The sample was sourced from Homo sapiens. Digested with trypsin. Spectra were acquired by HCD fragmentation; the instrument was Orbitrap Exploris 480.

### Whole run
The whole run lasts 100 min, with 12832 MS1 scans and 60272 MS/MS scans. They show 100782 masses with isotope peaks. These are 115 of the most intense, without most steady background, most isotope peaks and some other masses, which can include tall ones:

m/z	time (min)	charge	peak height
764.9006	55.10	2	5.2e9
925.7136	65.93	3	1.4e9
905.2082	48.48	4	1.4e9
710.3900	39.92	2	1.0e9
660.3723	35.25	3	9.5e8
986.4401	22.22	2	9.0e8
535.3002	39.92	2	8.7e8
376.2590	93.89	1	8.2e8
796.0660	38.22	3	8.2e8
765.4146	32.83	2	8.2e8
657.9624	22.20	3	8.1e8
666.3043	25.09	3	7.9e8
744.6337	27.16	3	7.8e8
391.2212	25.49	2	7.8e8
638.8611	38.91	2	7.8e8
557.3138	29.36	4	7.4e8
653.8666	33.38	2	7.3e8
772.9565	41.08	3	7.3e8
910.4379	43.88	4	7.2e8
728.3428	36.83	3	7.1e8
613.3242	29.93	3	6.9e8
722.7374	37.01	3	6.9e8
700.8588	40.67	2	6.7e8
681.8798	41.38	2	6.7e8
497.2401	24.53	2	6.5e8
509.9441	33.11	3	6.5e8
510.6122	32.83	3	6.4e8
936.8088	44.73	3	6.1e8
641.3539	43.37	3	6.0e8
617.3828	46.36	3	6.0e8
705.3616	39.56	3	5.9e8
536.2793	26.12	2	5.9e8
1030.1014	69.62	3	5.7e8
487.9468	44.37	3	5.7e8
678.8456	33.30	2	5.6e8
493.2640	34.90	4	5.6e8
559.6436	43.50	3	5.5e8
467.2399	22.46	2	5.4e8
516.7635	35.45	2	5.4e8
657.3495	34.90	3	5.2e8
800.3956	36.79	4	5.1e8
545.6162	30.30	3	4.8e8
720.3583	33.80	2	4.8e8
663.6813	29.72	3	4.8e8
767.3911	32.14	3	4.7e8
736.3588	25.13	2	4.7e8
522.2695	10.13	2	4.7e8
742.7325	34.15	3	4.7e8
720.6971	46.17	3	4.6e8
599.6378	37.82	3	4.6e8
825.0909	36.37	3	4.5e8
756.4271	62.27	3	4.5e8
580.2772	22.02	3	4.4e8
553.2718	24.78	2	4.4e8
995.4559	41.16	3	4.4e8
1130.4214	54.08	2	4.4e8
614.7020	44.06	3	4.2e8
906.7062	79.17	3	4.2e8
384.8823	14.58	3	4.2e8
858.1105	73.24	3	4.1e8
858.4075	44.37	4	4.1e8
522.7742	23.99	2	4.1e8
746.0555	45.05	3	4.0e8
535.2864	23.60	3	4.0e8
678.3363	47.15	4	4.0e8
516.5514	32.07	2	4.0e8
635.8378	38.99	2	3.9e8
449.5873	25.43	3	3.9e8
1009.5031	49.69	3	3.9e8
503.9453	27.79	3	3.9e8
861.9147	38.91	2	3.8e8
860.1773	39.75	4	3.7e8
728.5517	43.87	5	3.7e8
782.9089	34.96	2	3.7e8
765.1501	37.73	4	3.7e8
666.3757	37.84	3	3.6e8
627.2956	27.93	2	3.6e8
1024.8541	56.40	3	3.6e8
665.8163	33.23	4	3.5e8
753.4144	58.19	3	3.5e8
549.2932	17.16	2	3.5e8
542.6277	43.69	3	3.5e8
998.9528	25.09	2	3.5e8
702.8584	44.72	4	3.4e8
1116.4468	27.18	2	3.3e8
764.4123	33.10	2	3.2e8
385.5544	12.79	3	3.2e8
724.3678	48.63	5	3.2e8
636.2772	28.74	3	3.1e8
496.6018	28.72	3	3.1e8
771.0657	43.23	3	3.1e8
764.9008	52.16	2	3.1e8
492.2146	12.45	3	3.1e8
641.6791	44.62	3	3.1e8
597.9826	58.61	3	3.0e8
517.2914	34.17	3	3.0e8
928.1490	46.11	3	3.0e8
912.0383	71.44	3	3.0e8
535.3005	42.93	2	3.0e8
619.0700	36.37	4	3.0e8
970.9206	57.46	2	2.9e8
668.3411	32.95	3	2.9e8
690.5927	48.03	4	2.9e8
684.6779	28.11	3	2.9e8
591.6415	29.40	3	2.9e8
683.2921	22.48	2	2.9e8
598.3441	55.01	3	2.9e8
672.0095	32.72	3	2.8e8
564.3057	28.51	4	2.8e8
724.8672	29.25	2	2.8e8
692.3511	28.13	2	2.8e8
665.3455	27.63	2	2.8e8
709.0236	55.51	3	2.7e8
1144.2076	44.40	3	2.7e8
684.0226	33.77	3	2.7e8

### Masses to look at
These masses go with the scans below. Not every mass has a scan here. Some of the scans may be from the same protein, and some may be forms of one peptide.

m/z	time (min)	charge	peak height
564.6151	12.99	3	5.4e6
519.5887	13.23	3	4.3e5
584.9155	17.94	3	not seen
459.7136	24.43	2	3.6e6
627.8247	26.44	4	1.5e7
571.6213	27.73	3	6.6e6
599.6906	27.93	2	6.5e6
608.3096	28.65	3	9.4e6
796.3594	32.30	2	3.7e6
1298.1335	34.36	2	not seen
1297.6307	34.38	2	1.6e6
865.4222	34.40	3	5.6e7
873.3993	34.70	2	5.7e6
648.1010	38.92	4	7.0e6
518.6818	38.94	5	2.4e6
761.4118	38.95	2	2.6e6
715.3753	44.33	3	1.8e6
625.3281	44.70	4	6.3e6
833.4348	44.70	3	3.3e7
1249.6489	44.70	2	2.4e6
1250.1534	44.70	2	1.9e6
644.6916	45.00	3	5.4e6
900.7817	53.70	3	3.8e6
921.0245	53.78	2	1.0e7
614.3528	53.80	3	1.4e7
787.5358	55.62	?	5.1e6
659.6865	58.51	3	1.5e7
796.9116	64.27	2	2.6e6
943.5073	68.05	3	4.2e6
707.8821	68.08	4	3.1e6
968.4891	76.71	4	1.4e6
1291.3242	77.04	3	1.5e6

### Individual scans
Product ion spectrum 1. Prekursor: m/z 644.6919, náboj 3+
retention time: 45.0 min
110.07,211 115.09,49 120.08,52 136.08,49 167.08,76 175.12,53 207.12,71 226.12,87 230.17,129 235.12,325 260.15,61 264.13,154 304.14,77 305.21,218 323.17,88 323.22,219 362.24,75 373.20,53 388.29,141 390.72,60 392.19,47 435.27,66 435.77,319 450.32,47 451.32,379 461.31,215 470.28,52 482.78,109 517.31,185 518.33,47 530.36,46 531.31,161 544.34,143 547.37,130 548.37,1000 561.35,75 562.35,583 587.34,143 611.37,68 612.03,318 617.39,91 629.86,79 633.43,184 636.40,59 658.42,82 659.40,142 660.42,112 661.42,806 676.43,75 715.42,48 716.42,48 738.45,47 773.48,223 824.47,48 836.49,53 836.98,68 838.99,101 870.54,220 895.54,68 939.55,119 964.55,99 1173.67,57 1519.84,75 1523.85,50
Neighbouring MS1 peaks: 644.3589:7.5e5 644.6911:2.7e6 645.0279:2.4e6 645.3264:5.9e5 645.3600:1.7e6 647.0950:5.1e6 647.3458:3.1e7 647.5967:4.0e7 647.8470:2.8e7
Rank 1: (tmtpro)-GVTVPHS(ph)PPQPK(tmtpro), probability 99%
Source protein: PDZ domain-containing protein 2 (PDZD2, O15018)
Annotation: y2+ at 548.37, b4+ at 661.42, b3+ at 562.35, y1+ at 451.32, internal-PH at 235.12, y5++ at 435.77, prec-H3PO4+++ at 612.03, y4+ at 773.48, y5+ at 870.54, tag ion at 305.21, b2+ at 461.31, Imm-H at 110.07, a4+ at 633.43, b8-H3PO4++ at 531.31, b3-H2O+ at 544.34, y8-H3PO4++ at 587.34, y3-NH3+ at 659.40, y6-H3PO4+ at 939.55, b7-H3PO4++ at 482.78, b7-H3PO4+ at 964.55, internal-PPQ at 323.17, internal-PQ at 226.12, y3-H2O+ at 658.42, b1+ at 362.24, y3+ at 676.43, internal-PH-CO at 207.12, b6+ at 895.54, y8-H3PO4+ at 1173.67, y6-H3PO4++ at 470.28, y2-H2O+ at 530.36

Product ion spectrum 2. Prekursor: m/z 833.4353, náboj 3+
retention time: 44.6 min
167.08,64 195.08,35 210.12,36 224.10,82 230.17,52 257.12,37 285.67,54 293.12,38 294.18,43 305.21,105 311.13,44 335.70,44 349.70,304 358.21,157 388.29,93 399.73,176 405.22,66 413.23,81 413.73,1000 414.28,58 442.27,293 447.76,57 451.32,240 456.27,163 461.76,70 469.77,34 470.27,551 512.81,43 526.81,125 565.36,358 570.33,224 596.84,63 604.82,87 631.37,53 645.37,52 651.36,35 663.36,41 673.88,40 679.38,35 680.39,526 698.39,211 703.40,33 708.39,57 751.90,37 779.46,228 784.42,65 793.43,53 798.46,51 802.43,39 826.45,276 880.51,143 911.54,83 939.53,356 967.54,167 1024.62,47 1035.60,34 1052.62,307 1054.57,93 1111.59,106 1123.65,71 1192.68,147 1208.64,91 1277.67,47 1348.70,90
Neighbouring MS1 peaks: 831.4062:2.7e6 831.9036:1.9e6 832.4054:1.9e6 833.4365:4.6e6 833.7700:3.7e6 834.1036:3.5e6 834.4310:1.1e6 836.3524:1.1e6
Rank 1: (tmtpro)-HQQQLLAS(ph)PGSSTVDNK(tmtpro), probability 99%
Source protein: Exportin-4 (XPO4, Q9C0E2)
Annotation: b4++ at 413.73, b5++ at 470.27, y3+ at 680.39, y2+ at 565.36, b5+ at 939.53, b6+ at 1052.62, b3++ at 349.70, b1+ at 442.27, b4+ at 826.45, y1+ at 451.32, y4+ at 779.46, b2+ at 570.33, b3+ at 698.39, y6+ at 967.54, b8-H3PO4+ at 1192.68, y5+ at 880.51, b6++ at 526.81, y8+ at 1111.59, tag ion at 305.21, y7+ at 1054.57, y9+ at 1208.64, y11-H3PO4+ at 1348.70, y9++ at 604.82, a5+ at 911.54, b7+ at 1123.65, b5-NH3++ at 461.76, b4-NH3++ at 405.22, b8-H3PO4++ at 596.84, a1+ at 414.28, b2++ at 285.67, b9-H3PO4++ at 645.37, a4+ at 798.46, y10-H3PO4+ at 1277.67, a6+ at 1024.62, y3-NH3+ at 663.36, b10-H3PO4++ at 673.88, internal-QQ at 257.12, b6-NH3+ at 1035.60

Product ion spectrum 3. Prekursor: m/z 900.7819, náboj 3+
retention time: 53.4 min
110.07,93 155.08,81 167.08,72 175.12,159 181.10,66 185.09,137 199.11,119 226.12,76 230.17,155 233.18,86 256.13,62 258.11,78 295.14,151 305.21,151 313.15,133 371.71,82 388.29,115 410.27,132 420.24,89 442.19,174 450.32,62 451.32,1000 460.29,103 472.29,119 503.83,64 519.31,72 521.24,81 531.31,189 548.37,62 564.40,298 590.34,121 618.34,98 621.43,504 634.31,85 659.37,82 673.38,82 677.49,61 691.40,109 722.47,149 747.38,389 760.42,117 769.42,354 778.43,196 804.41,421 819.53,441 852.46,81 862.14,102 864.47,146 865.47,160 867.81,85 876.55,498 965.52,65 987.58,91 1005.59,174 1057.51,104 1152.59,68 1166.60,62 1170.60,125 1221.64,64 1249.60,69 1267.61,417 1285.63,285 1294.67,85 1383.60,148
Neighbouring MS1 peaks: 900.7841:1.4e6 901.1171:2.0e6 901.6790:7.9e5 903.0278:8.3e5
Rank 1: not identified

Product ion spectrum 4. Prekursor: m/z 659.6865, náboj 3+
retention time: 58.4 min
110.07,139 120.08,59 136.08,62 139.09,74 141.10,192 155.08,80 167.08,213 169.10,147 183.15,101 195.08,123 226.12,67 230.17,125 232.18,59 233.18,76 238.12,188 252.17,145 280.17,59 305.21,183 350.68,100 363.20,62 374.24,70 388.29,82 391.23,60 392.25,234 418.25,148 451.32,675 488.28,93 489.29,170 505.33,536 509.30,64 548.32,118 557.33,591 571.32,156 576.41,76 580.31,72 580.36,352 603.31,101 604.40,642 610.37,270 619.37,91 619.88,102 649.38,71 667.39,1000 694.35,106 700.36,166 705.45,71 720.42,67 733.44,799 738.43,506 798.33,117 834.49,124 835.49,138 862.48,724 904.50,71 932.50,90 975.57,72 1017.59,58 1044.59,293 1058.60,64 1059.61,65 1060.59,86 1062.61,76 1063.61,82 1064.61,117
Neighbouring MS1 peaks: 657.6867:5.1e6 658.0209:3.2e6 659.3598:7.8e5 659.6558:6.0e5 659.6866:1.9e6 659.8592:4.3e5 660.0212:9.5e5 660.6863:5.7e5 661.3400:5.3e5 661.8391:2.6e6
Rank 1: (tmtpro)-SLVEELS(ph)PASEK(tmtpro), probability 99%
Source protein: Bcl-2-like protein 13 (BCL2L13, Q9BXK5)
Annotation: y3+ at 667.39, b4+ at 733.44, b5+ at 862.48, y1+ at 451.32, b3+ at 604.40, b2+ at 505.33, y4+ at 738.43, y2+ at 580.36, b7-H3PO4+ at 1044.59, b1+ at 392.25, internal-PA-CO at 141.10, tag ion at 305.21, y5++ at 418.25, internal-PA at 169.10, y5+ at 835.49, a5+ at 834.49, a3+ at 576.41, b6+ at 975.57, a4+ at 705.45, y3-H2O+ at 649.38, y6-H3PO4+ at 904.50, y4-H2O+ at 720.42, y7-H3PO4++ at 509.30, y7-H3PO4+ at 1017.59

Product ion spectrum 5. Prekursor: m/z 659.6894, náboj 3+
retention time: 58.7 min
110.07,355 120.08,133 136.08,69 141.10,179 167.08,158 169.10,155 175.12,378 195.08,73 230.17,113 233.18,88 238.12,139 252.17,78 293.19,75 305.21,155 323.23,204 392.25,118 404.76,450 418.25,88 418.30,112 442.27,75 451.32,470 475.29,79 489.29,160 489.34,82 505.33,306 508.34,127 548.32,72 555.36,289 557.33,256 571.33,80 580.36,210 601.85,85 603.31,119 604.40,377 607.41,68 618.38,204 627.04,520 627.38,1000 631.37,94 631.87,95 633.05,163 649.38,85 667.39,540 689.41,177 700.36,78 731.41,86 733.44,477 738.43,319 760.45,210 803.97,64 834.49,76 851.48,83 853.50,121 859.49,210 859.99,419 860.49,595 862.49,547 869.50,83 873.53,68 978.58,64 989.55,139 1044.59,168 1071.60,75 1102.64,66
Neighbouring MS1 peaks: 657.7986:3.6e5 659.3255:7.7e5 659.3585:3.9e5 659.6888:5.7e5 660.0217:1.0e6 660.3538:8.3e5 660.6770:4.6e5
Same precursor as scan 4 and at about the same time. The peaks in common include that scan's b3+, b4+, b5+, y1+, y2+, y3+, y4+ and y5++.
Rank 1: (tmtpro)-SLVEELS(ph)PASEK(tmtpro), probability 99%
Source protein: Bcl-2-like protein 13 (BCL2L13, Q9BXK5)
Annotation: b5+ at 862.49, y3+ at 667.39, b4+ at 733.44, y1+ at 451.32, b3+ at 604.40, y4+ at 738.43, b2+ at 505.33, y2+ at 580.36, b7-H3PO4+ at 1044.59, tag ion at 305.21, b1+ at 392.25, y5++ at 418.25, y3-H2O+ at 649.38, a5+ at 834.49

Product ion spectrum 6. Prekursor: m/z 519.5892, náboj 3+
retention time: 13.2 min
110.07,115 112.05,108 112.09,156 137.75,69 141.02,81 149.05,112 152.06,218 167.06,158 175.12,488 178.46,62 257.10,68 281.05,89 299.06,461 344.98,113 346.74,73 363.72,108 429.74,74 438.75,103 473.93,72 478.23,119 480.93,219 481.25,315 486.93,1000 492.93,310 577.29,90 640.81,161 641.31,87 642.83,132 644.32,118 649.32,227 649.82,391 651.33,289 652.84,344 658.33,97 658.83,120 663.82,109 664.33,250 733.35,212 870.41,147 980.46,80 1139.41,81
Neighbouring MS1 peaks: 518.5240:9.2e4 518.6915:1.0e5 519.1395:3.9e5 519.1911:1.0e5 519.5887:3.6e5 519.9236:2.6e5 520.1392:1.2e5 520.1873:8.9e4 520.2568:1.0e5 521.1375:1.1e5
Rank 1: (tmtpro)-RQHS(ph)SVSSER, probability 95%
Source protein: Interferon regulatory factor 9 (IRF9, Q00978)
Annotation: prec-H3PO4+++ at 486.93, y1+ at 175.12, y6+ at 664.33, y7-H3PO4+ at 733.35, Imm-R-NH3 at 112.09, y8-H3PO4+ at 870.41, b9-H3PO4++ at 642.83, y4+ at 478.23, Imm-H at 110.07, b3++ at 363.72, y5+ at 577.29, b5+ at 980.46

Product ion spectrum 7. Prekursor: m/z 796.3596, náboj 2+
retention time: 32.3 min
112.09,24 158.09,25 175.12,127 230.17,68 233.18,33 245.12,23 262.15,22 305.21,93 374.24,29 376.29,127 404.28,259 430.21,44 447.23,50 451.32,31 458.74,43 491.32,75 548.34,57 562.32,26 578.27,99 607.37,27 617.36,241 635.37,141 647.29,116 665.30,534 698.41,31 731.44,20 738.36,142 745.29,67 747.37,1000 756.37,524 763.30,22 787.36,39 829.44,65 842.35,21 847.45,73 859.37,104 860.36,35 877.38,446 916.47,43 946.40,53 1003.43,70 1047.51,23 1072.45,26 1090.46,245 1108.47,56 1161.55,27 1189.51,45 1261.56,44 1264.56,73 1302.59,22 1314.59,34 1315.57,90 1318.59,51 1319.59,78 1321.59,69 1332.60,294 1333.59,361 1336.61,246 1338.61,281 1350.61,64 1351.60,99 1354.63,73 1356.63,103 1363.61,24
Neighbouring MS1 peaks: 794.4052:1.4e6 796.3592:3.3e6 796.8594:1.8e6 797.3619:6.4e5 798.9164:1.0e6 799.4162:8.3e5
Rank 1: (tmtpro)-VSGS(ph)PDSMNASR, probability 98%
Source protein: Inhibitor of nuclear factor kappa-B kinase subunit beta (IKBKB, O14920)
Annotation: prec-H3PO4++ at 747.37, y6+ at 665.30, y8+ at 877.38, b1+ at 404.28, y11-H3PO4+ at 1090.46, b4-H3PO4+ at 617.36, y1+ at 175.12, a1+ at 376.29, y6-H2O+ at 647.29, y8-H2O+ at 859.37, y5+ at 578.27, tag ion at 305.21, b2+ at 491.32, y10-H3PO4+ at 1003.43, b6-H3PO4+ at 829.44, b3+ at 548.34, y9-H3PO4+ at 946.40, y4+ at 447.23, y4-NH3+ at 430.21, b7-H3PO4+ at 916.47, prec-H2O++ at 787.36, y8-NH3+ at 860.36, b9-H3PO4+ at 1161.55, y1-NH3+ at 158.09, Imm-R-NH3 at 112.09, y2-NH3+ at 245.12, b8-H3PO4+ at 1047.51, y7-NH3+ at 763.30, y2+ at 262.15

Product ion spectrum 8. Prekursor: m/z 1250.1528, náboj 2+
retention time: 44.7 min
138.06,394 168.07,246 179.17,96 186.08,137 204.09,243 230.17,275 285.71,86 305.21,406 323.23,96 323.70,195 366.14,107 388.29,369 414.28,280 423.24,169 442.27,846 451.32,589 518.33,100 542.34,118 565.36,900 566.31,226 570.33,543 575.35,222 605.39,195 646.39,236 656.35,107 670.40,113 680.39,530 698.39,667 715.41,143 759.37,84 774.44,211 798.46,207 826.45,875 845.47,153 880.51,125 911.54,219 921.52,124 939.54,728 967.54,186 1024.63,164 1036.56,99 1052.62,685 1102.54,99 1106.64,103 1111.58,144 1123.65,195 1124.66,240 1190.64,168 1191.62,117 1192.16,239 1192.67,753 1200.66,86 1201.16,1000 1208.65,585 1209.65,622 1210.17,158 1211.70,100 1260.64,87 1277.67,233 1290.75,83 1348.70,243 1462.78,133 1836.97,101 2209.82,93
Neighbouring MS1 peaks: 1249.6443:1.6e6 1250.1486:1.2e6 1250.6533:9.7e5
Rank 1: (tmtpro)-HQQQLLAS(ph)PGSSTVDNK(tmtpro) picked at isotope +1, probability 98%
Source protein: Exportin-4 (XPO4, Q9C0E2)
Annotation: prec-H3PO4++ 13C at 1201.16, y2+ at 565.36, b4+ at 826.45, b1+ at 442.27, b8-H3PO4+ at 1192.67, b5+ at 939.54, b6+ at 1052.62, b3+ at 698.39, y9+ 13C at 1209.65, y1+ at 451.32, y9+ at 1208.65, b2+ at 570.33, y3+ at 680.39, tag ion at 305.21, a1+ at 414.28, y11-H3PO4+ at 1348.70, b7+ 13C at 1124.66, y10-H3PO4+ at 1277.67, a5+ at 911.54, a4+ at 798.46, b7+ at 1123.65, y6+ at 967.54, y9-H2O+ at 1190.64, a6+ at 1024.63, y8+ at 1111.58, y5+ at 880.51, b5-H2O+ at 921.52, a2+ at 542.34, y9-NH3+ at 1191.62, a3+ at 670.40, b7-NH3+ at 1106.64, y7-H2O+ at 1036.56, prec-H3PO4++ at 1200.66

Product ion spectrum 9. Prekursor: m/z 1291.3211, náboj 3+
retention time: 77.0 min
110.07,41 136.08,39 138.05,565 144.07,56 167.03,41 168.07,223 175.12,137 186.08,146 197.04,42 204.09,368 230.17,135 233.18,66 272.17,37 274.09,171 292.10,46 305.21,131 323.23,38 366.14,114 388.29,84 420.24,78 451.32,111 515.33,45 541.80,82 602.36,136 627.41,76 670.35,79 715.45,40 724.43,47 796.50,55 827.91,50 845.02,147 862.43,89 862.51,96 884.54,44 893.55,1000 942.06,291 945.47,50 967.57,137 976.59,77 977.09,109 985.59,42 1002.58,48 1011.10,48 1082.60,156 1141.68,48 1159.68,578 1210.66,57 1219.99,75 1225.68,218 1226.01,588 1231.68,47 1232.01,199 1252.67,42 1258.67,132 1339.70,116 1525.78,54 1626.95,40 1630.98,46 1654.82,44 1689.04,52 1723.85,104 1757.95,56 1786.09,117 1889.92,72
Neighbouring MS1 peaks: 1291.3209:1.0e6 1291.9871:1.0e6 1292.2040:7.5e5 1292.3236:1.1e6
Rank 1: (tmtpro)-DK(tmtpro)DDQEWES(ph)PS(ph)PPK(tmtpro)PTVFISGVIAR picked at isotope +1, probability 99%
Source protein: Death-associated protein 1 (DAP, P51397)
Annotation: y14++ at 893.55, y11+ at 1159.68, b4+ at 1082.60, y13++ at 845.02, b3+ at 967.57, y1+ at 175.12, y6+ at 602.36, tag ion at 305.21, y14+ at 1786.09, b6+ at 1339.70, y16-H3PO4++ 13C at 977.09, b9-H3PO4+ at 1723.85, y8+ at 862.51, b9-H3PO4++ at 862.43, b4++ at 541.80, b6++ at 670.35, b1+ at 420.24, y16-H3PO4++ at 976.59, internal-PPK(tmtpro) at 627.41, b5+ at 1210.66, y12++ at 796.50, b7+ at 1525.78, y13+ at 1689.04, b8++ at 827.91, y11-H2O+ at 1141.68, y5+ at 515.33, y14-H2O++ at 884.54, b8+ at 1654.82, y7+ at 715.45

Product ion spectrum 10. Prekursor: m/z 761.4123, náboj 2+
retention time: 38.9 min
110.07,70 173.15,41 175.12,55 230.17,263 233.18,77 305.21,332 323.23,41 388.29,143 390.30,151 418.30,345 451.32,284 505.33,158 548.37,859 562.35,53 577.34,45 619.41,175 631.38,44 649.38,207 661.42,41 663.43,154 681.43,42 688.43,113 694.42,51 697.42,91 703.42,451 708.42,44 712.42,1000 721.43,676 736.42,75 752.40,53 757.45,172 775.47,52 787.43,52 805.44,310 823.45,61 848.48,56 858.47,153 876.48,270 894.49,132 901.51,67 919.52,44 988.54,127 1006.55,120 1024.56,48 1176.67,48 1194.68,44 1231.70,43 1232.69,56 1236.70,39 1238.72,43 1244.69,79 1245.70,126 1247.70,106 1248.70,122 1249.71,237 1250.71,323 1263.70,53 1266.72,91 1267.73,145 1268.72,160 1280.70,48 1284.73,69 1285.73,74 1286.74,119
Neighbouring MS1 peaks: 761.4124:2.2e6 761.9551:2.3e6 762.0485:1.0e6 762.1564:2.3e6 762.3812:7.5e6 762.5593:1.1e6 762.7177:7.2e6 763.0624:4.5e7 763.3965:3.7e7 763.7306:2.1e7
Rank 1: (tmtpro)-LSGSSS(ph)APK(tmtpro), probability 98%
Source protein: PDZ domain-containing protein 2 (PDZD2, O15018)
Annotation: prec-H3PO4++ at 712.42, y2+ at 548.37, b1+ at 418.30, tag ion at 305.21, b6-H3PO4+ at 805.44, y1+ at 451.32, b7-H3PO4+ at 876.48, b4+ at 649.38, y3+ at 619.41, b2+ at 505.33, a1+ at 390.30, y8-H3PO4+ at 1006.55, y4-H3PO4+ at 688.43, b5+ at 736.42, b3+ at 562.35, prec-H2O++ at 752.40, y5-H3PO4+ at 775.47, y7-H3PO4+ at 919.52, a5+ at 708.42, b4-H2O+ at 631.38

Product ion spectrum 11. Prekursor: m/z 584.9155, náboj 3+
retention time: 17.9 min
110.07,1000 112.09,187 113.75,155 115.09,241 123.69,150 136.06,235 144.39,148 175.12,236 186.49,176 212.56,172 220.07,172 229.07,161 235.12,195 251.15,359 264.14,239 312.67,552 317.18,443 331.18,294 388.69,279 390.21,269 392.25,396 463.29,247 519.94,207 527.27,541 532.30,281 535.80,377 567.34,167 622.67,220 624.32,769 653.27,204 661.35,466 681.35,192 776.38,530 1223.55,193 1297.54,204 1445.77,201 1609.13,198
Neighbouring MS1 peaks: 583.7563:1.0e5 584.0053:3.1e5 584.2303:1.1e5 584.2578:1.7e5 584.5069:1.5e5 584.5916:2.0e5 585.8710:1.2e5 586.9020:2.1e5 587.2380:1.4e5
Rank 1: (tmtpro)-SAS(ph)ETS(ph)TPHNTR picked at isotope +1, probability 45% or (tmtpro)-SAS(ph)ETST(ph)PHNTR picked at isotope +1, probability 35% or (tmtpro)-SAS(ph)ET(ph)STPHNTR picked at isotope +1, probability 10%
Source protein: PDZ domain-containing protein 2 (PDZD2, O15018)
Annotation (first sequence): Imm-H at 110.07, y5+ at 624.32, y5++ at 312.67, y4+ at 527.27, b4-H3PO4+ at 661.35, b1+ at 392.25, b3-H3PO4+ at 532.30, y3+ at 390.21, b2+ at 463.29, y4++ at 264.14, y1+ at 175.12, internal-PH at 235.12, Imm-R-NH3 at 112.09

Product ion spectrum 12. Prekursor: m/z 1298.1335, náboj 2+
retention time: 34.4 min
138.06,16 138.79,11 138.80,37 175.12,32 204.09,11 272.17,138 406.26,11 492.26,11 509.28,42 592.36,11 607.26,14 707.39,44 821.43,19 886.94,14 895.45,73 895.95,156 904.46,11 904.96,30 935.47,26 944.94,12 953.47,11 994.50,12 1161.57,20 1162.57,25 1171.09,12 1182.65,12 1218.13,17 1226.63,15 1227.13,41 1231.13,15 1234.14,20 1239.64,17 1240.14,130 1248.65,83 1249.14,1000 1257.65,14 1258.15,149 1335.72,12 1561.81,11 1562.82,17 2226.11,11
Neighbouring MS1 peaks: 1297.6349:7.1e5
Rank 1: (tmtpro)-TSVDTGQVSRPENPSQPAS(ph)PR picked at isotope +1, probability 99%
Source protein: PDZ domain-containing protein 2 (PDZD2, O15018)
Annotation: prec-H3PO4++ 13C at 1249.14, y17-H3PO4++ 13C at 895.95, y2+ at 272.17, prec-H3PO4++ at 1248.65, y17-H3PO4++ at 895.45, b4+ at 707.39, y5-H3PO4+ at 509.28, y1+ at 175.12, y9-H3PO4+ at 935.47, y11-H3PO4+ 13C at 1162.57, y11-H3PO4+ at 1161.57, y8-H3PO4+ at 821.43, b12+ 13C at 1562.82, y5+ at 607.26, b16++ at 994.50, b10+ at 1335.72, b3+ at 592.36, b12+ at 1561.81, b1+ at 406.26

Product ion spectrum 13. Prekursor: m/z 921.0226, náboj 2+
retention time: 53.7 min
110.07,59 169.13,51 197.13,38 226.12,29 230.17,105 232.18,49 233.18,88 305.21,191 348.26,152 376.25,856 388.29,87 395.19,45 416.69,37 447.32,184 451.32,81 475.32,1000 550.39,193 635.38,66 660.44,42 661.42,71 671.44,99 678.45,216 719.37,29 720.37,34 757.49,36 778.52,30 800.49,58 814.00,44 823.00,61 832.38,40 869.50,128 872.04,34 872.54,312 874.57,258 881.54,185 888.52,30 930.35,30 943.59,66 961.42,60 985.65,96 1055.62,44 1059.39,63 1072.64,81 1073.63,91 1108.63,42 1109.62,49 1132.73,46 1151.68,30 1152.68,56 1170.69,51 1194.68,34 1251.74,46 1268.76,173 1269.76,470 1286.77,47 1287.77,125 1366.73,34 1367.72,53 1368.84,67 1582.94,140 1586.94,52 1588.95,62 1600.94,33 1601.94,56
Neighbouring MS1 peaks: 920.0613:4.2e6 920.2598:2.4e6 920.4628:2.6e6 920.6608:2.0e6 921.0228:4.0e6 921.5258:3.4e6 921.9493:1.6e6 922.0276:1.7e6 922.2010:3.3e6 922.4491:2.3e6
Rank 1: (tmtpro)-AVPVES(ph)PVQK(tmtpro)V, probability 99%
Source protein: Adenosine 3'-phospho 5'-phosphosulfate transporter 1 (SLC35B2, Q8TB61)
Annotation: b2+ at 475.32, b1+ at 376.25, y5+ at 874.57, y3+ at 678.45, y2+ at 550.39, tag ion at 305.21, a2+ at 447.32, y9-H3PO4+ at 1268.76, a1+ at 348.26, b6-H3PO4+ at 869.50, b4+ at 671.44, y7-H3PO4+ 13C at 1073.63, y7-H3PO4+ at 1072.64, y3-NH3+ at 661.42, y6-H3PO4+ at 943.59, b5+ at 800.49, y9+ 13C at 1367.72, internal-VP-CO at 169.13, y3-H2O+ at 660.44, internal-VP at 197.13, internal-PVQK(tmtpro) at 757.49, y9+ at 1366.73, prec-H3PO4++ at 872.04

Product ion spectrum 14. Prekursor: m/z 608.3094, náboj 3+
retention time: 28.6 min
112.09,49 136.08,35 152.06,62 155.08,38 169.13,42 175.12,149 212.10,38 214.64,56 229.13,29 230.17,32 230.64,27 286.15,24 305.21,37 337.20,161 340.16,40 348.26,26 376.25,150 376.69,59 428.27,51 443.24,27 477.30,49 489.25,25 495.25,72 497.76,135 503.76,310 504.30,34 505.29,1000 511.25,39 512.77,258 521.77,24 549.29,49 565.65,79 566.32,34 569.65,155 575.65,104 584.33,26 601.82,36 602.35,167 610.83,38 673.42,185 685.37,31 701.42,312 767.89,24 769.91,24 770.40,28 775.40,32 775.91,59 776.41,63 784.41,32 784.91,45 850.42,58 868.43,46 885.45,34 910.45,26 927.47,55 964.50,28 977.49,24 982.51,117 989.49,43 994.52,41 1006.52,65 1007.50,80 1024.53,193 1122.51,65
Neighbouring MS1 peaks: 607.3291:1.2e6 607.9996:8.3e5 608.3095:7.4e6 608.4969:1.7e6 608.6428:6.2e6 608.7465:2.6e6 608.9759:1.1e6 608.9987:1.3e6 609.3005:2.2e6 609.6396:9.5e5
Rank 1: (tmtpro)-AEPVPGGQTSS(ph)PRR, probability 90% or (tmtpro)-AEPVPGGQTS(ph)SPRR, probability 10%
Source protein: PDZ domain-containing protein 2 (PDZD2, O15018)
Annotation (first sequence): b2+ at 505.29, b4+ at 701.42, y10-H3PO4++ at 512.77, y10-H3PO4+ at 1024.53, a4+ at 673.42, b3+ at 602.35, b1+ at 376.25, y1+ at 175.12, prec-H3PO4+++ at 575.65, y10+ at 1122.51, y3++ at 214.64, y9-H3PO4+ at 927.47, y3+ at 428.27, Imm-R-NH3 at 112.09, a2+ at 477.30, internal-PGGQ at 340.16, internal-PG at 155.08, y12-H3PO4++ at 610.83, internal-PGG at 212.10, tag ion at 305.21, y6-H3PO4+ at 685.37, a1+ at 348.26

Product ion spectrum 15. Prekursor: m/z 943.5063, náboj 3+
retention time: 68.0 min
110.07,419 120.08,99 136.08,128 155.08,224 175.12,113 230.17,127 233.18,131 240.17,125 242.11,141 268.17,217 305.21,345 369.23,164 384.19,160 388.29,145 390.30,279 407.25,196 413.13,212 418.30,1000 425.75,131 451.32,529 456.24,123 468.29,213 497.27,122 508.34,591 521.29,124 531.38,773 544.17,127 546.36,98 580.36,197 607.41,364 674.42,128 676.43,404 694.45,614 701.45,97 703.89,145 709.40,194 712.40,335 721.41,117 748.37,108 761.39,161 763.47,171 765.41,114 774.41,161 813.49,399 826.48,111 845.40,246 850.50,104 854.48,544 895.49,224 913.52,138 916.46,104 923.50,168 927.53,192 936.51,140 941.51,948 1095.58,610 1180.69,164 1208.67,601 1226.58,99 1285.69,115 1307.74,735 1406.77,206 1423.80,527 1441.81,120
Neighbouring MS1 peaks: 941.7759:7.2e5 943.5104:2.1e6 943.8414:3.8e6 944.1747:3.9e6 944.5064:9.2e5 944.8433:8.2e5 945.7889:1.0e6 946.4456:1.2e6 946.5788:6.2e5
Rank 1: (tmtpro)-IIYC(cam)SPGLVPTANLNHS(ph)VGK(tmtpro), probability 99%
Source protein: GATOR2 complex protein WDR24 (WDR24, Q96S15)
Annotation: b1+ at 418.30, b5+ at 941.51, b2+ at 531.38, b9+ at 1307.74, b3+ at 694.45, b7+ at 1095.58, b8+ at 1208.67, y2+ at 508.34, b4+ at 854.48, y1+ at 451.32, y11-H3PO4+ at 1423.80, Imm-H at 110.07, b3-H2O+ at 676.43, y5-H3PO4+ at 813.49, y3+ at 607.41, tag ion at 305.21, y11-H3PO4++ at 712.40, a1+ at 390.30, internal-PG at 155.08, internal-PGL at 268.17, y5-H3PO4++ at 407.25, y6-H3PO4+ at 927.53, b5-H2O+ at 923.50, y4+ at 774.41, y11++ at 761.39, internal-PTAN at 384.19, internal-SPG at 242.11, a5+ at 913.52, Imm-Y at 136.08, y5++ at 456.24, internal-PTANL at 497.27, a4+ at 826.48

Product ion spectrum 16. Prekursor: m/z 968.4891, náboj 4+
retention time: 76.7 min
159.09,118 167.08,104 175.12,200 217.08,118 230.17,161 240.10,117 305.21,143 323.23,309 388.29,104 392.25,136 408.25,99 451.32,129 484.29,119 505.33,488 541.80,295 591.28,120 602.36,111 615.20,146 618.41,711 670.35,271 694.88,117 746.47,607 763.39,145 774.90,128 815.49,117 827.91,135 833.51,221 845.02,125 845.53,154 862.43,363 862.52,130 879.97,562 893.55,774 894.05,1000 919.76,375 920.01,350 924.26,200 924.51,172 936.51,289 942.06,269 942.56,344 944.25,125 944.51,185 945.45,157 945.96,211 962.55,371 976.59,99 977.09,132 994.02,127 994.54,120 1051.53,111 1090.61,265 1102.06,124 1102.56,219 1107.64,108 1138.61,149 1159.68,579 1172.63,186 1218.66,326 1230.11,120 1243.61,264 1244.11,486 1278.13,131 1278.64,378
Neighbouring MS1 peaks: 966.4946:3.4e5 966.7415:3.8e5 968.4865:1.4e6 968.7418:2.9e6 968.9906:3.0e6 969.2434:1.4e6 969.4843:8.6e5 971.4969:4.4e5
Rank 1: (tmtpro)-DK(tmtpro)DDQEWES(ph)PS(ph)PPK(tmtpro)PTVFISGVIAR, probability 90%
Source protein: Death-associated protein 1 (DAP, P51397)
Annotation: y14++ 13C at 894.05, y14++ at 893.55, y11+ at 1159.68, b9-H3PO4++ at 862.43, b4++ at 541.80, b6++ at 670.35, y1+ at 175.12, y13++ 13C at 845.53, b7++ at 763.39, tag ion at 305.21, a1+ at 392.25, b8++ at 827.91, y16-H3PO4++ 13C at 977.09, y8+ at 862.52, y13++ at 845.02, b3++ at 484.29, Imm-W at 159.09, y6+ at 602.36, y16-H3PO4++ at 976.59

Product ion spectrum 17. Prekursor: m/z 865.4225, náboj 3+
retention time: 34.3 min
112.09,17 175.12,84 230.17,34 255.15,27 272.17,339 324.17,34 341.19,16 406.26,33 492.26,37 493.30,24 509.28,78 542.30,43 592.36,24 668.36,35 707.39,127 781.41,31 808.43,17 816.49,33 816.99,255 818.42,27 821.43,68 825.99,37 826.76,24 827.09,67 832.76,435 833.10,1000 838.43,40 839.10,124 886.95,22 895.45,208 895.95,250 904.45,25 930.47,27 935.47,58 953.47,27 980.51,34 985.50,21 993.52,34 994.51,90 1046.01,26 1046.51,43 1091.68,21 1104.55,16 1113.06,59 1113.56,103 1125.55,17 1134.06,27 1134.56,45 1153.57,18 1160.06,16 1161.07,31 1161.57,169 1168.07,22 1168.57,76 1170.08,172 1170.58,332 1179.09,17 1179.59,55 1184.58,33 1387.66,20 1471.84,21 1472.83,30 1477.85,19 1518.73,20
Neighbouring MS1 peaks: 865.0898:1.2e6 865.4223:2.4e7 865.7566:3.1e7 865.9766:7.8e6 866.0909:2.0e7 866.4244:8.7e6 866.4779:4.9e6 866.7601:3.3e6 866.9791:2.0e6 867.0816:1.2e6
Rank 1: (tmtpro)-TSVDTGQVSRPENPSQPAS(ph)PR, probability 99%
Source protein: PDZ domain-containing protein 2 (PDZD2, O15018)
Annotation: prec-H3PO4+++ 13C at 833.10, prec-H3PO4+++ at 832.76, y2+ at 272.17, y17-H3PO4++ 13C at 895.95, y17-H3PO4++ at 895.45, y11-H3PO4+ at 1161.57, b4+ at 707.39, b19-H3PO4++ 13C at 1113.56, b16++ at 994.51, y1+ at 175.12, y5-H3PO4+ at 509.28, y8-H3PO4+ at 821.43, b19-H3PO4++ at 1113.06, y9-H3PO4+ at 935.47, y20-H3PO4++ 13C at 1046.51, b13++ at 838.43, b10++ at 668.36, b7+ at 993.52, b1+ at 406.26, b12++ at 781.41, b15++ at 930.47, y2-NH3+ at 255.15, y20-H3PO4++ at 1046.01, b3+ at 592.36, b2+ at 493.30, b16-H2O++ at 985.50, Imm-R-NH3 at 112.09, b5+ at 808.43, y3-H3PO4+ at 341.19

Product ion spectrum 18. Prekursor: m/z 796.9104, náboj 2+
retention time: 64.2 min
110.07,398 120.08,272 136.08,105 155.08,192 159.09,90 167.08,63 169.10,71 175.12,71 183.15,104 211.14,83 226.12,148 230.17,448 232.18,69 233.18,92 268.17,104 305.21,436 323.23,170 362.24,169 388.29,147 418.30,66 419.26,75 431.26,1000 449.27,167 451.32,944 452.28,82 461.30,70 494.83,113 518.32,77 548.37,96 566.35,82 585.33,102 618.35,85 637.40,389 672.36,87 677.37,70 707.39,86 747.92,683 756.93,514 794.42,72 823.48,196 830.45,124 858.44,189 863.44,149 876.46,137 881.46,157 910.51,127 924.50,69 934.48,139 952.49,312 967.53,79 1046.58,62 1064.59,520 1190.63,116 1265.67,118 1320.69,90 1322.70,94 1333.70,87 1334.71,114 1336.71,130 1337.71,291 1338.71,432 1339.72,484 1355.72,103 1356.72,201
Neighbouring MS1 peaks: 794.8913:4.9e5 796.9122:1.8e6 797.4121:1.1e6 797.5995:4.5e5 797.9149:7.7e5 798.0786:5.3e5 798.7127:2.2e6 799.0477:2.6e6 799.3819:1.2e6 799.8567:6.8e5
Rank 1: (tmtpro)-GS(ph)PGSWWK(tmtpro), probability 99%
Source protein: PDZ domain-containing protein 2 (PDZD2, O15018)
Annotation: b2-H3PO4+ at 431.26, y1+ at 451.32, prec-H3PO4++ at 747.92, y6+ at 1064.59, tag ion at 305.21, y2+ at 637.40, y3+ at 823.48, b6-H3PO4+ at 858.44, b1+ at 362.24, y4+ at 910.51, b4-H3PO4+ at 585.33, Imm-W at 159.09, b5-H3PO4+ at 672.36, y5+ at 967.53, y6-H2O+ at 1046.58

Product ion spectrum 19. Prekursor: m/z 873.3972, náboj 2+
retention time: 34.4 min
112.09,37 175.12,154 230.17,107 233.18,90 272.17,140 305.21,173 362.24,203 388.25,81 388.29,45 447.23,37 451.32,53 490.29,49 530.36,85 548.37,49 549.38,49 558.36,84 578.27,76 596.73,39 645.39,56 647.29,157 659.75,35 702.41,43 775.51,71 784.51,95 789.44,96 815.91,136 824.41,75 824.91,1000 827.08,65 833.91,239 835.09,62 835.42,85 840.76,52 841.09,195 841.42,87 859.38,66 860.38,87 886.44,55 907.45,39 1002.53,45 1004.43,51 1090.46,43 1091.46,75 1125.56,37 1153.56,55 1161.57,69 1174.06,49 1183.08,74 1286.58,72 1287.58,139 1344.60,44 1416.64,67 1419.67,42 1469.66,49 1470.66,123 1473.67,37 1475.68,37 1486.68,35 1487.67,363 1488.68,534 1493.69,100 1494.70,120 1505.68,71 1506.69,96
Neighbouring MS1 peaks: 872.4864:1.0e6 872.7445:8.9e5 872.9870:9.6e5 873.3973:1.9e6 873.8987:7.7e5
Compared with scan 7, the neutral mass is about 154.08 Da heavier. Shared peaks include that scan's y1+, y4+ and y5+. Moved by the same mass: that scan's b1+ to 558.36 (b3+ here), b2+ to 645.39 (b4+ here), b3+ to 702.41 (b5+ here).
Rank 1: (tmtpro)-GPVSGSPDS(ph)MNASR, probability 98%
Source protein: Inhibitor of nuclear factor kappa-B kinase subunit beta (IKBKB, O14920)
Annotation: b1+ at 362.24, tag ion at 305.21, y6-H3PO4+ at 647.29, y1+ at 175.12, b6+ at 789.44, a3+ at 530.36, b3+ at 558.36, y5+ at 578.27, prec-H3PO4++ at 824.41, y13-H3PO4+ at 1286.58, b4+ at 645.39, b5+ at 702.41, y11-H3PO4+ at 1090.46, Imm-R-NH3 at 112.09, y4+ at 447.23

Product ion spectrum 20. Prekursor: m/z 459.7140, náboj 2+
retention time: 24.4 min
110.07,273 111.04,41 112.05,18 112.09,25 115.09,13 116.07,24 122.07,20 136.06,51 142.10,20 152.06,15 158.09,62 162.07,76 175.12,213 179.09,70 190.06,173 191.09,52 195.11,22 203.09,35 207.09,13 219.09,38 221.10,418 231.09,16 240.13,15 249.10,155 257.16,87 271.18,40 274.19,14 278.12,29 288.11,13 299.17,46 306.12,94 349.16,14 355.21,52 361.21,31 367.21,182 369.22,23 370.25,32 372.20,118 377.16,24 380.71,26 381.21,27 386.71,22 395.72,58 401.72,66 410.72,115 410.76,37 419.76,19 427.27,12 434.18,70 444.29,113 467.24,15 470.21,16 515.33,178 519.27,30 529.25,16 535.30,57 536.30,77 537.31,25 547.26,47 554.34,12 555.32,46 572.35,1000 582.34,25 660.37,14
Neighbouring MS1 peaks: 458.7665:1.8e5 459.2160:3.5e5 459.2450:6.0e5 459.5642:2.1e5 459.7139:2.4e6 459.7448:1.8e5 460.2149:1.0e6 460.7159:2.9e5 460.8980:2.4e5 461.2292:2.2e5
Rank 1: (ac)-S(ph)HGAGLVR, probability 99%
Source protein: CKLF-like MARVEL transmembrane domain-containing protein 7 (CMTM7, Q96FZ5)
Annotation: y6+ at 572.35, Imm-H at 110.07, y1+ at 175.12, y5+ at 515.33, b2-H3PO4+ at 249.10, prec-H3PO4++ at 410.72, y4+ at 444.29, b3-H3PO4+ at 306.12, y2-NH3+ at 257.16, b5-H3PO4+ at 434.18, y1-NH3+ at 158.09, y7++ at 355.21, b6-H3PO4+ at 547.26, internal-GAGL at 299.17, y6-NH3+ at 555.32, y3-NH3+ at 370.25, Imm-R-NH3 at 112.09, b4-H3PO4+ at 377.16, y2+ at 274.19, y4-NH3+ at 427.27

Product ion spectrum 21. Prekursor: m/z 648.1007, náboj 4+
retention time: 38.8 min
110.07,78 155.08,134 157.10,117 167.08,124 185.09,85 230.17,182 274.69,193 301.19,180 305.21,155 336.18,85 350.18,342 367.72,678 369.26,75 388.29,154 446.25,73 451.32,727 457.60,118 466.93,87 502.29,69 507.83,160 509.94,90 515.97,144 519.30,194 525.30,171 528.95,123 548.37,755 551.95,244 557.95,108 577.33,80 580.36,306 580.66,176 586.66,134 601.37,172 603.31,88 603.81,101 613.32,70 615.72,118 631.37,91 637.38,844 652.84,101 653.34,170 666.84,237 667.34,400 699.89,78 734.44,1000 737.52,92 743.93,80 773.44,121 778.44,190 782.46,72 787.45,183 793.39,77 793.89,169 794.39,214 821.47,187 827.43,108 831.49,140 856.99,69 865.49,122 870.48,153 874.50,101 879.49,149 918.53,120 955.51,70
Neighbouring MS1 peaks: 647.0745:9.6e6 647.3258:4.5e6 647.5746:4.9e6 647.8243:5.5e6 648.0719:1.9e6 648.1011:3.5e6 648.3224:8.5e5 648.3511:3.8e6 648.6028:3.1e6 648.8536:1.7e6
Rank 1: (tmtpro)-ARS(ph)PVRLPHEGSPSPGEK(tmtpro), probability 99%
Source protein: PDZ domain-containing protein 2 (PDZD2, O15018)
Annotation: y4+ at 734.44, y3+ at 637.38, y1+ at 451.32, y4++ at 367.72, b3++ at 350.18, y2+ at 580.36, y5+ at 821.47, b12-H3PO4++ at 787.45, b3-H3PO4++ at 301.19, b3-H3PO4+ at 601.37, tag ion at 305.21, b14-H3PO4++ at 879.49, internal-PG at 155.08, internal-SP-H2O at 167.08, b11+++ at 528.95, y6+ at 918.53, internal-SP-CO at 157.10, b12+++ at 557.95, b12-H2O++ at 827.43, b10+++ at 509.94, b9+++ at 466.93, internal-SP at 185.09, b11-H3PO4++ at 743.93, Imm-H at 110.07, b9++ at 699.89, internal-VRL at 369.26

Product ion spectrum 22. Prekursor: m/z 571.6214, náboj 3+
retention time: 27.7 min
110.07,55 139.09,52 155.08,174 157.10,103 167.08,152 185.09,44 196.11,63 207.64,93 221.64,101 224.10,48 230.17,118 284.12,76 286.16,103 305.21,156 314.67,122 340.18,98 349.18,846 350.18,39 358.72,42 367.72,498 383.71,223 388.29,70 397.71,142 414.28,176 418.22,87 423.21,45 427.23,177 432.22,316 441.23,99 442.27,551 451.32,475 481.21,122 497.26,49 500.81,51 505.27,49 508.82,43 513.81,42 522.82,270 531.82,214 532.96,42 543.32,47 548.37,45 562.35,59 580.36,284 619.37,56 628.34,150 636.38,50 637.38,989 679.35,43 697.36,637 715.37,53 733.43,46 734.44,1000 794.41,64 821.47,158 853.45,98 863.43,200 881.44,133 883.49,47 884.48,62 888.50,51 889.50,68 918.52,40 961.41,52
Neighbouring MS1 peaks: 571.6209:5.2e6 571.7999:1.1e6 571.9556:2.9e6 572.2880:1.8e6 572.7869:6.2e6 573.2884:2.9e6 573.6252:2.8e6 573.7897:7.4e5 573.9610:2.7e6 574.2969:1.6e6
Relative to scan 21, the neutral mass is about 876.53 Da lighter. Shared peaks include scan 21's y1+, y2+, y3+, y4+, y4++, y5+ and y6+.
Rank 1: (tmtpro)-HEGS(ph)PSPGEK(tmtpro), probability 99%
Source protein: PDZ domain-containing protein 2 (PDZD2, O15018)
Annotation: y4+ at 734.44, y3+ at 637.38, b4-H3PO4++ at 349.18, b4-H3PO4+ at 697.36, b1+ at 442.27, y4++ at 367.72, y1+ at 451.32, y2+ at 580.36, a1+ at 414.28, internal-PG at 155.08, y5+ at 821.47, tag ion at 305.21, internal-PS-H2O at 167.08, b3+ at 628.34, b5-H3PO4++ at 397.71, b6-H3PO4+ at 881.44, b6-H2O++ at 481.21, b3++ at 314.67, internal-PS-CO at 157.10, b2++ at 286.16, b1++ at 221.64, b6-H3PO4++ at 441.23, internal-PGE at 284.12, b5-H3PO4+ at 794.41, y2-H2O+ at 562.35, y3-H2O+ at 619.37, Imm-H at 110.07, b6-H2O+ at 961.41, a2+ at 543.32, internal-PS at 185.09, y4-H2O++ at 358.72, y6+ at 918.52

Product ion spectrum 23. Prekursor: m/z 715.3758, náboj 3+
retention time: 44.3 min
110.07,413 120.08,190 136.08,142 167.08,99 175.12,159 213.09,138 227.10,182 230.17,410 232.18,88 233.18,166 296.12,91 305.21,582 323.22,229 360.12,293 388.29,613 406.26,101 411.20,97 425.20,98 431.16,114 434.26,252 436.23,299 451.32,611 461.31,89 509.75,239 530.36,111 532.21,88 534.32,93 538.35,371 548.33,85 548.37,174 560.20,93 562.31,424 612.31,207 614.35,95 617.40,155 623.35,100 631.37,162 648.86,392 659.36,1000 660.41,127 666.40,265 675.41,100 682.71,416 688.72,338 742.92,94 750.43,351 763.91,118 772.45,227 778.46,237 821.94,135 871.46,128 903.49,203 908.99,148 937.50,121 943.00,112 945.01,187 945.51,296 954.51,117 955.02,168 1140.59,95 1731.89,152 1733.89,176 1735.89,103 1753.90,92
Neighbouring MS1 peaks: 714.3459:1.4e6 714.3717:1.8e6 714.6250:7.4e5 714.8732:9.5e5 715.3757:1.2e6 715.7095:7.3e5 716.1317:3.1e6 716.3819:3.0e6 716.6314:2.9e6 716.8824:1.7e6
Rank 1: (tmtpro)-EQPLMPARS(ph)PDSK(tmtpro), probability 99%
Source protein: PDZ domain-containing protein 2 (PDZD2, O15018)
Annotation: b3+ at 659.36, y1+ at 451.32, tag ion at 305.21, b2+ at 562.31, prec-H3PO4+++ at 682.71, b9-H3PO4++ at 648.86, y2+ at 538.35, y4+ at 750.43, b1+ at 434.26, b4+ at 772.45, y8-H2O++ at 612.31, b5+ at 903.49, a3+ at 631.37, a1+ at 406.26, b8++ at 614.35, y11-H3PO4++ at 742.92, a2+ at 534.32

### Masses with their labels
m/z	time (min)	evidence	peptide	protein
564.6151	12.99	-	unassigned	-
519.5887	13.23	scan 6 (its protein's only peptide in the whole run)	(tmtpro)-RQHS(ph)SVSSER	IRF9 (rests on one peptide)
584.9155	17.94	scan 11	(tmtpro)-SAS(ph)ETS(ph)TPHNTR picked at isotope +1 (site uncertain)	PDZD2
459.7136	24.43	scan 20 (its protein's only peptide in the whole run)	(ac)-S(ph)HGAGLVR	CMTM7 (rests on one peptide)
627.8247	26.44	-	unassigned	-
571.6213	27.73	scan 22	(tmtpro)-HEGS(ph)PSPGEK(tmtpro)	PDZD2
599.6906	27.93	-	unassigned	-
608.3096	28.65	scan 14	(tmtpro)-AEPVPGGQTSS(ph)PRR (site uncertain)	PDZD2
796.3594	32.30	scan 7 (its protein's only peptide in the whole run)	(tmtpro)-VSGS(ph)PDSMNASR	IKBKB (rests on one peptide)
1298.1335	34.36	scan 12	(tmtpro)-TSVDTGQVSRPENPSQPAS(ph)PR picked at isotope +1	PDZD2
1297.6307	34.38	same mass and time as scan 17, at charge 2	(tmtpro)-TSVDTGQVSRPENPSQPAS(ph)PR	PDZD2
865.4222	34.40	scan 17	(tmtpro)-TSVDTGQVSRPENPSQPAS(ph)PR	PDZD2
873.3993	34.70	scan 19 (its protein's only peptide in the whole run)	(tmtpro)-GPVSGSPDS(ph)MNASR	IKBKB (rests on one peptide)
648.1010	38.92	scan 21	(tmtpro)-ARS(ph)PVRLPHEGSPSPGEK(tmtpro)	PDZD2
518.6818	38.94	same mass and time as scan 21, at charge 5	(tmtpro)-ARS(ph)PVRLPHEGSPSPGEK(tmtpro)	PDZD2
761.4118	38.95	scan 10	(tmtpro)-LSGSSS(ph)APK(tmtpro)	PDZD2
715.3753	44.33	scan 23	(tmtpro)-EQPLMPARS(ph)PDSK(tmtpro)	PDZD2
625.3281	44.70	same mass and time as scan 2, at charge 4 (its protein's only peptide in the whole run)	(tmtpro)-HQQQLLAS(ph)PGSSTVDNK(tmtpro)	XPO4 (rests on one peptide)
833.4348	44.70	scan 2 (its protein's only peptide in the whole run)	(tmtpro)-HQQQLLAS(ph)PGSSTVDNK(tmtpro)	XPO4 (rests on one peptide)
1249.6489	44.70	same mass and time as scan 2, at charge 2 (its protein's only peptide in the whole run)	(tmtpro)-HQQQLLAS(ph)PGSSTVDNK(tmtpro)	XPO4 (rests on one peptide)
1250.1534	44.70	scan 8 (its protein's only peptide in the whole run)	(tmtpro)-HQQQLLAS(ph)PGSSTVDNK(tmtpro) picked at isotope +1	XPO4 (rests on one peptide)
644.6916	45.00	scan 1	(tmtpro)-GVTVPHS(ph)PPQPK(tmtpro)	PDZD2
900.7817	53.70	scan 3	unassigned	-
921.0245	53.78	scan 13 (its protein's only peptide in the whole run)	(tmtpro)-AVPVES(ph)PVQK(tmtpro)V	SLC35B2 (rests on one peptide)
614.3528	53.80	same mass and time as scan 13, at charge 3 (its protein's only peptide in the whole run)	(tmtpro)-AVPVES(ph)PVQK(tmtpro)V	SLC35B2 (rests on one peptide)
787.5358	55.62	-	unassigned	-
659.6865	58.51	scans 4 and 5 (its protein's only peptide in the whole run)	(tmtpro)-SLVEELS(ph)PASEK(tmtpro)	BCL2L13 (rests on one peptide)
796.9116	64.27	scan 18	(tmtpro)-GS(ph)PGSWWK(tmtpro)	PDZD2
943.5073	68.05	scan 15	(tmtpro)-IIYC(cam)SPGLVPTANLNHS(ph)VGK(tmtpro)	WDR24
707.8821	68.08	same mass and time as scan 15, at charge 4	(tmtpro)-IIYC(cam)SPGLVPTANLNHS(ph)VGK(tmtpro)	WDR24
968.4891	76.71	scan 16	(tmtpro)-DK(tmtpro)DDQEWES(ph)PS(ph)PPK(tmtpro)PTVFISGVIAR	DAP
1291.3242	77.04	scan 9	(tmtpro)-DK(tmtpro)DDQEWES(ph)PS(ph)PPK(tmtpro)PTVFISGVIAR picked at isotope +1	DAP

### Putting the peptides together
- Scans 1, 10, 11, 12, 14, 17, 18, 21, 22 and 23: 9 peptides of PDZ domain-containing protein 2 (PDZD2, O15018). These scans cover residues 1068-1075, 1078-1086, 1252-1272, 1278-1295, 1307-1318, 1472-1485, 1821-1833 and 1844-1855 of its 2839 residues.
- Scans 7 and 19: 2 peptides of Inhibitor of nuclear factor kappa-B kinase subunit beta (IKBKB, O14920). These scans cover residues 667-680 of its 756 residues.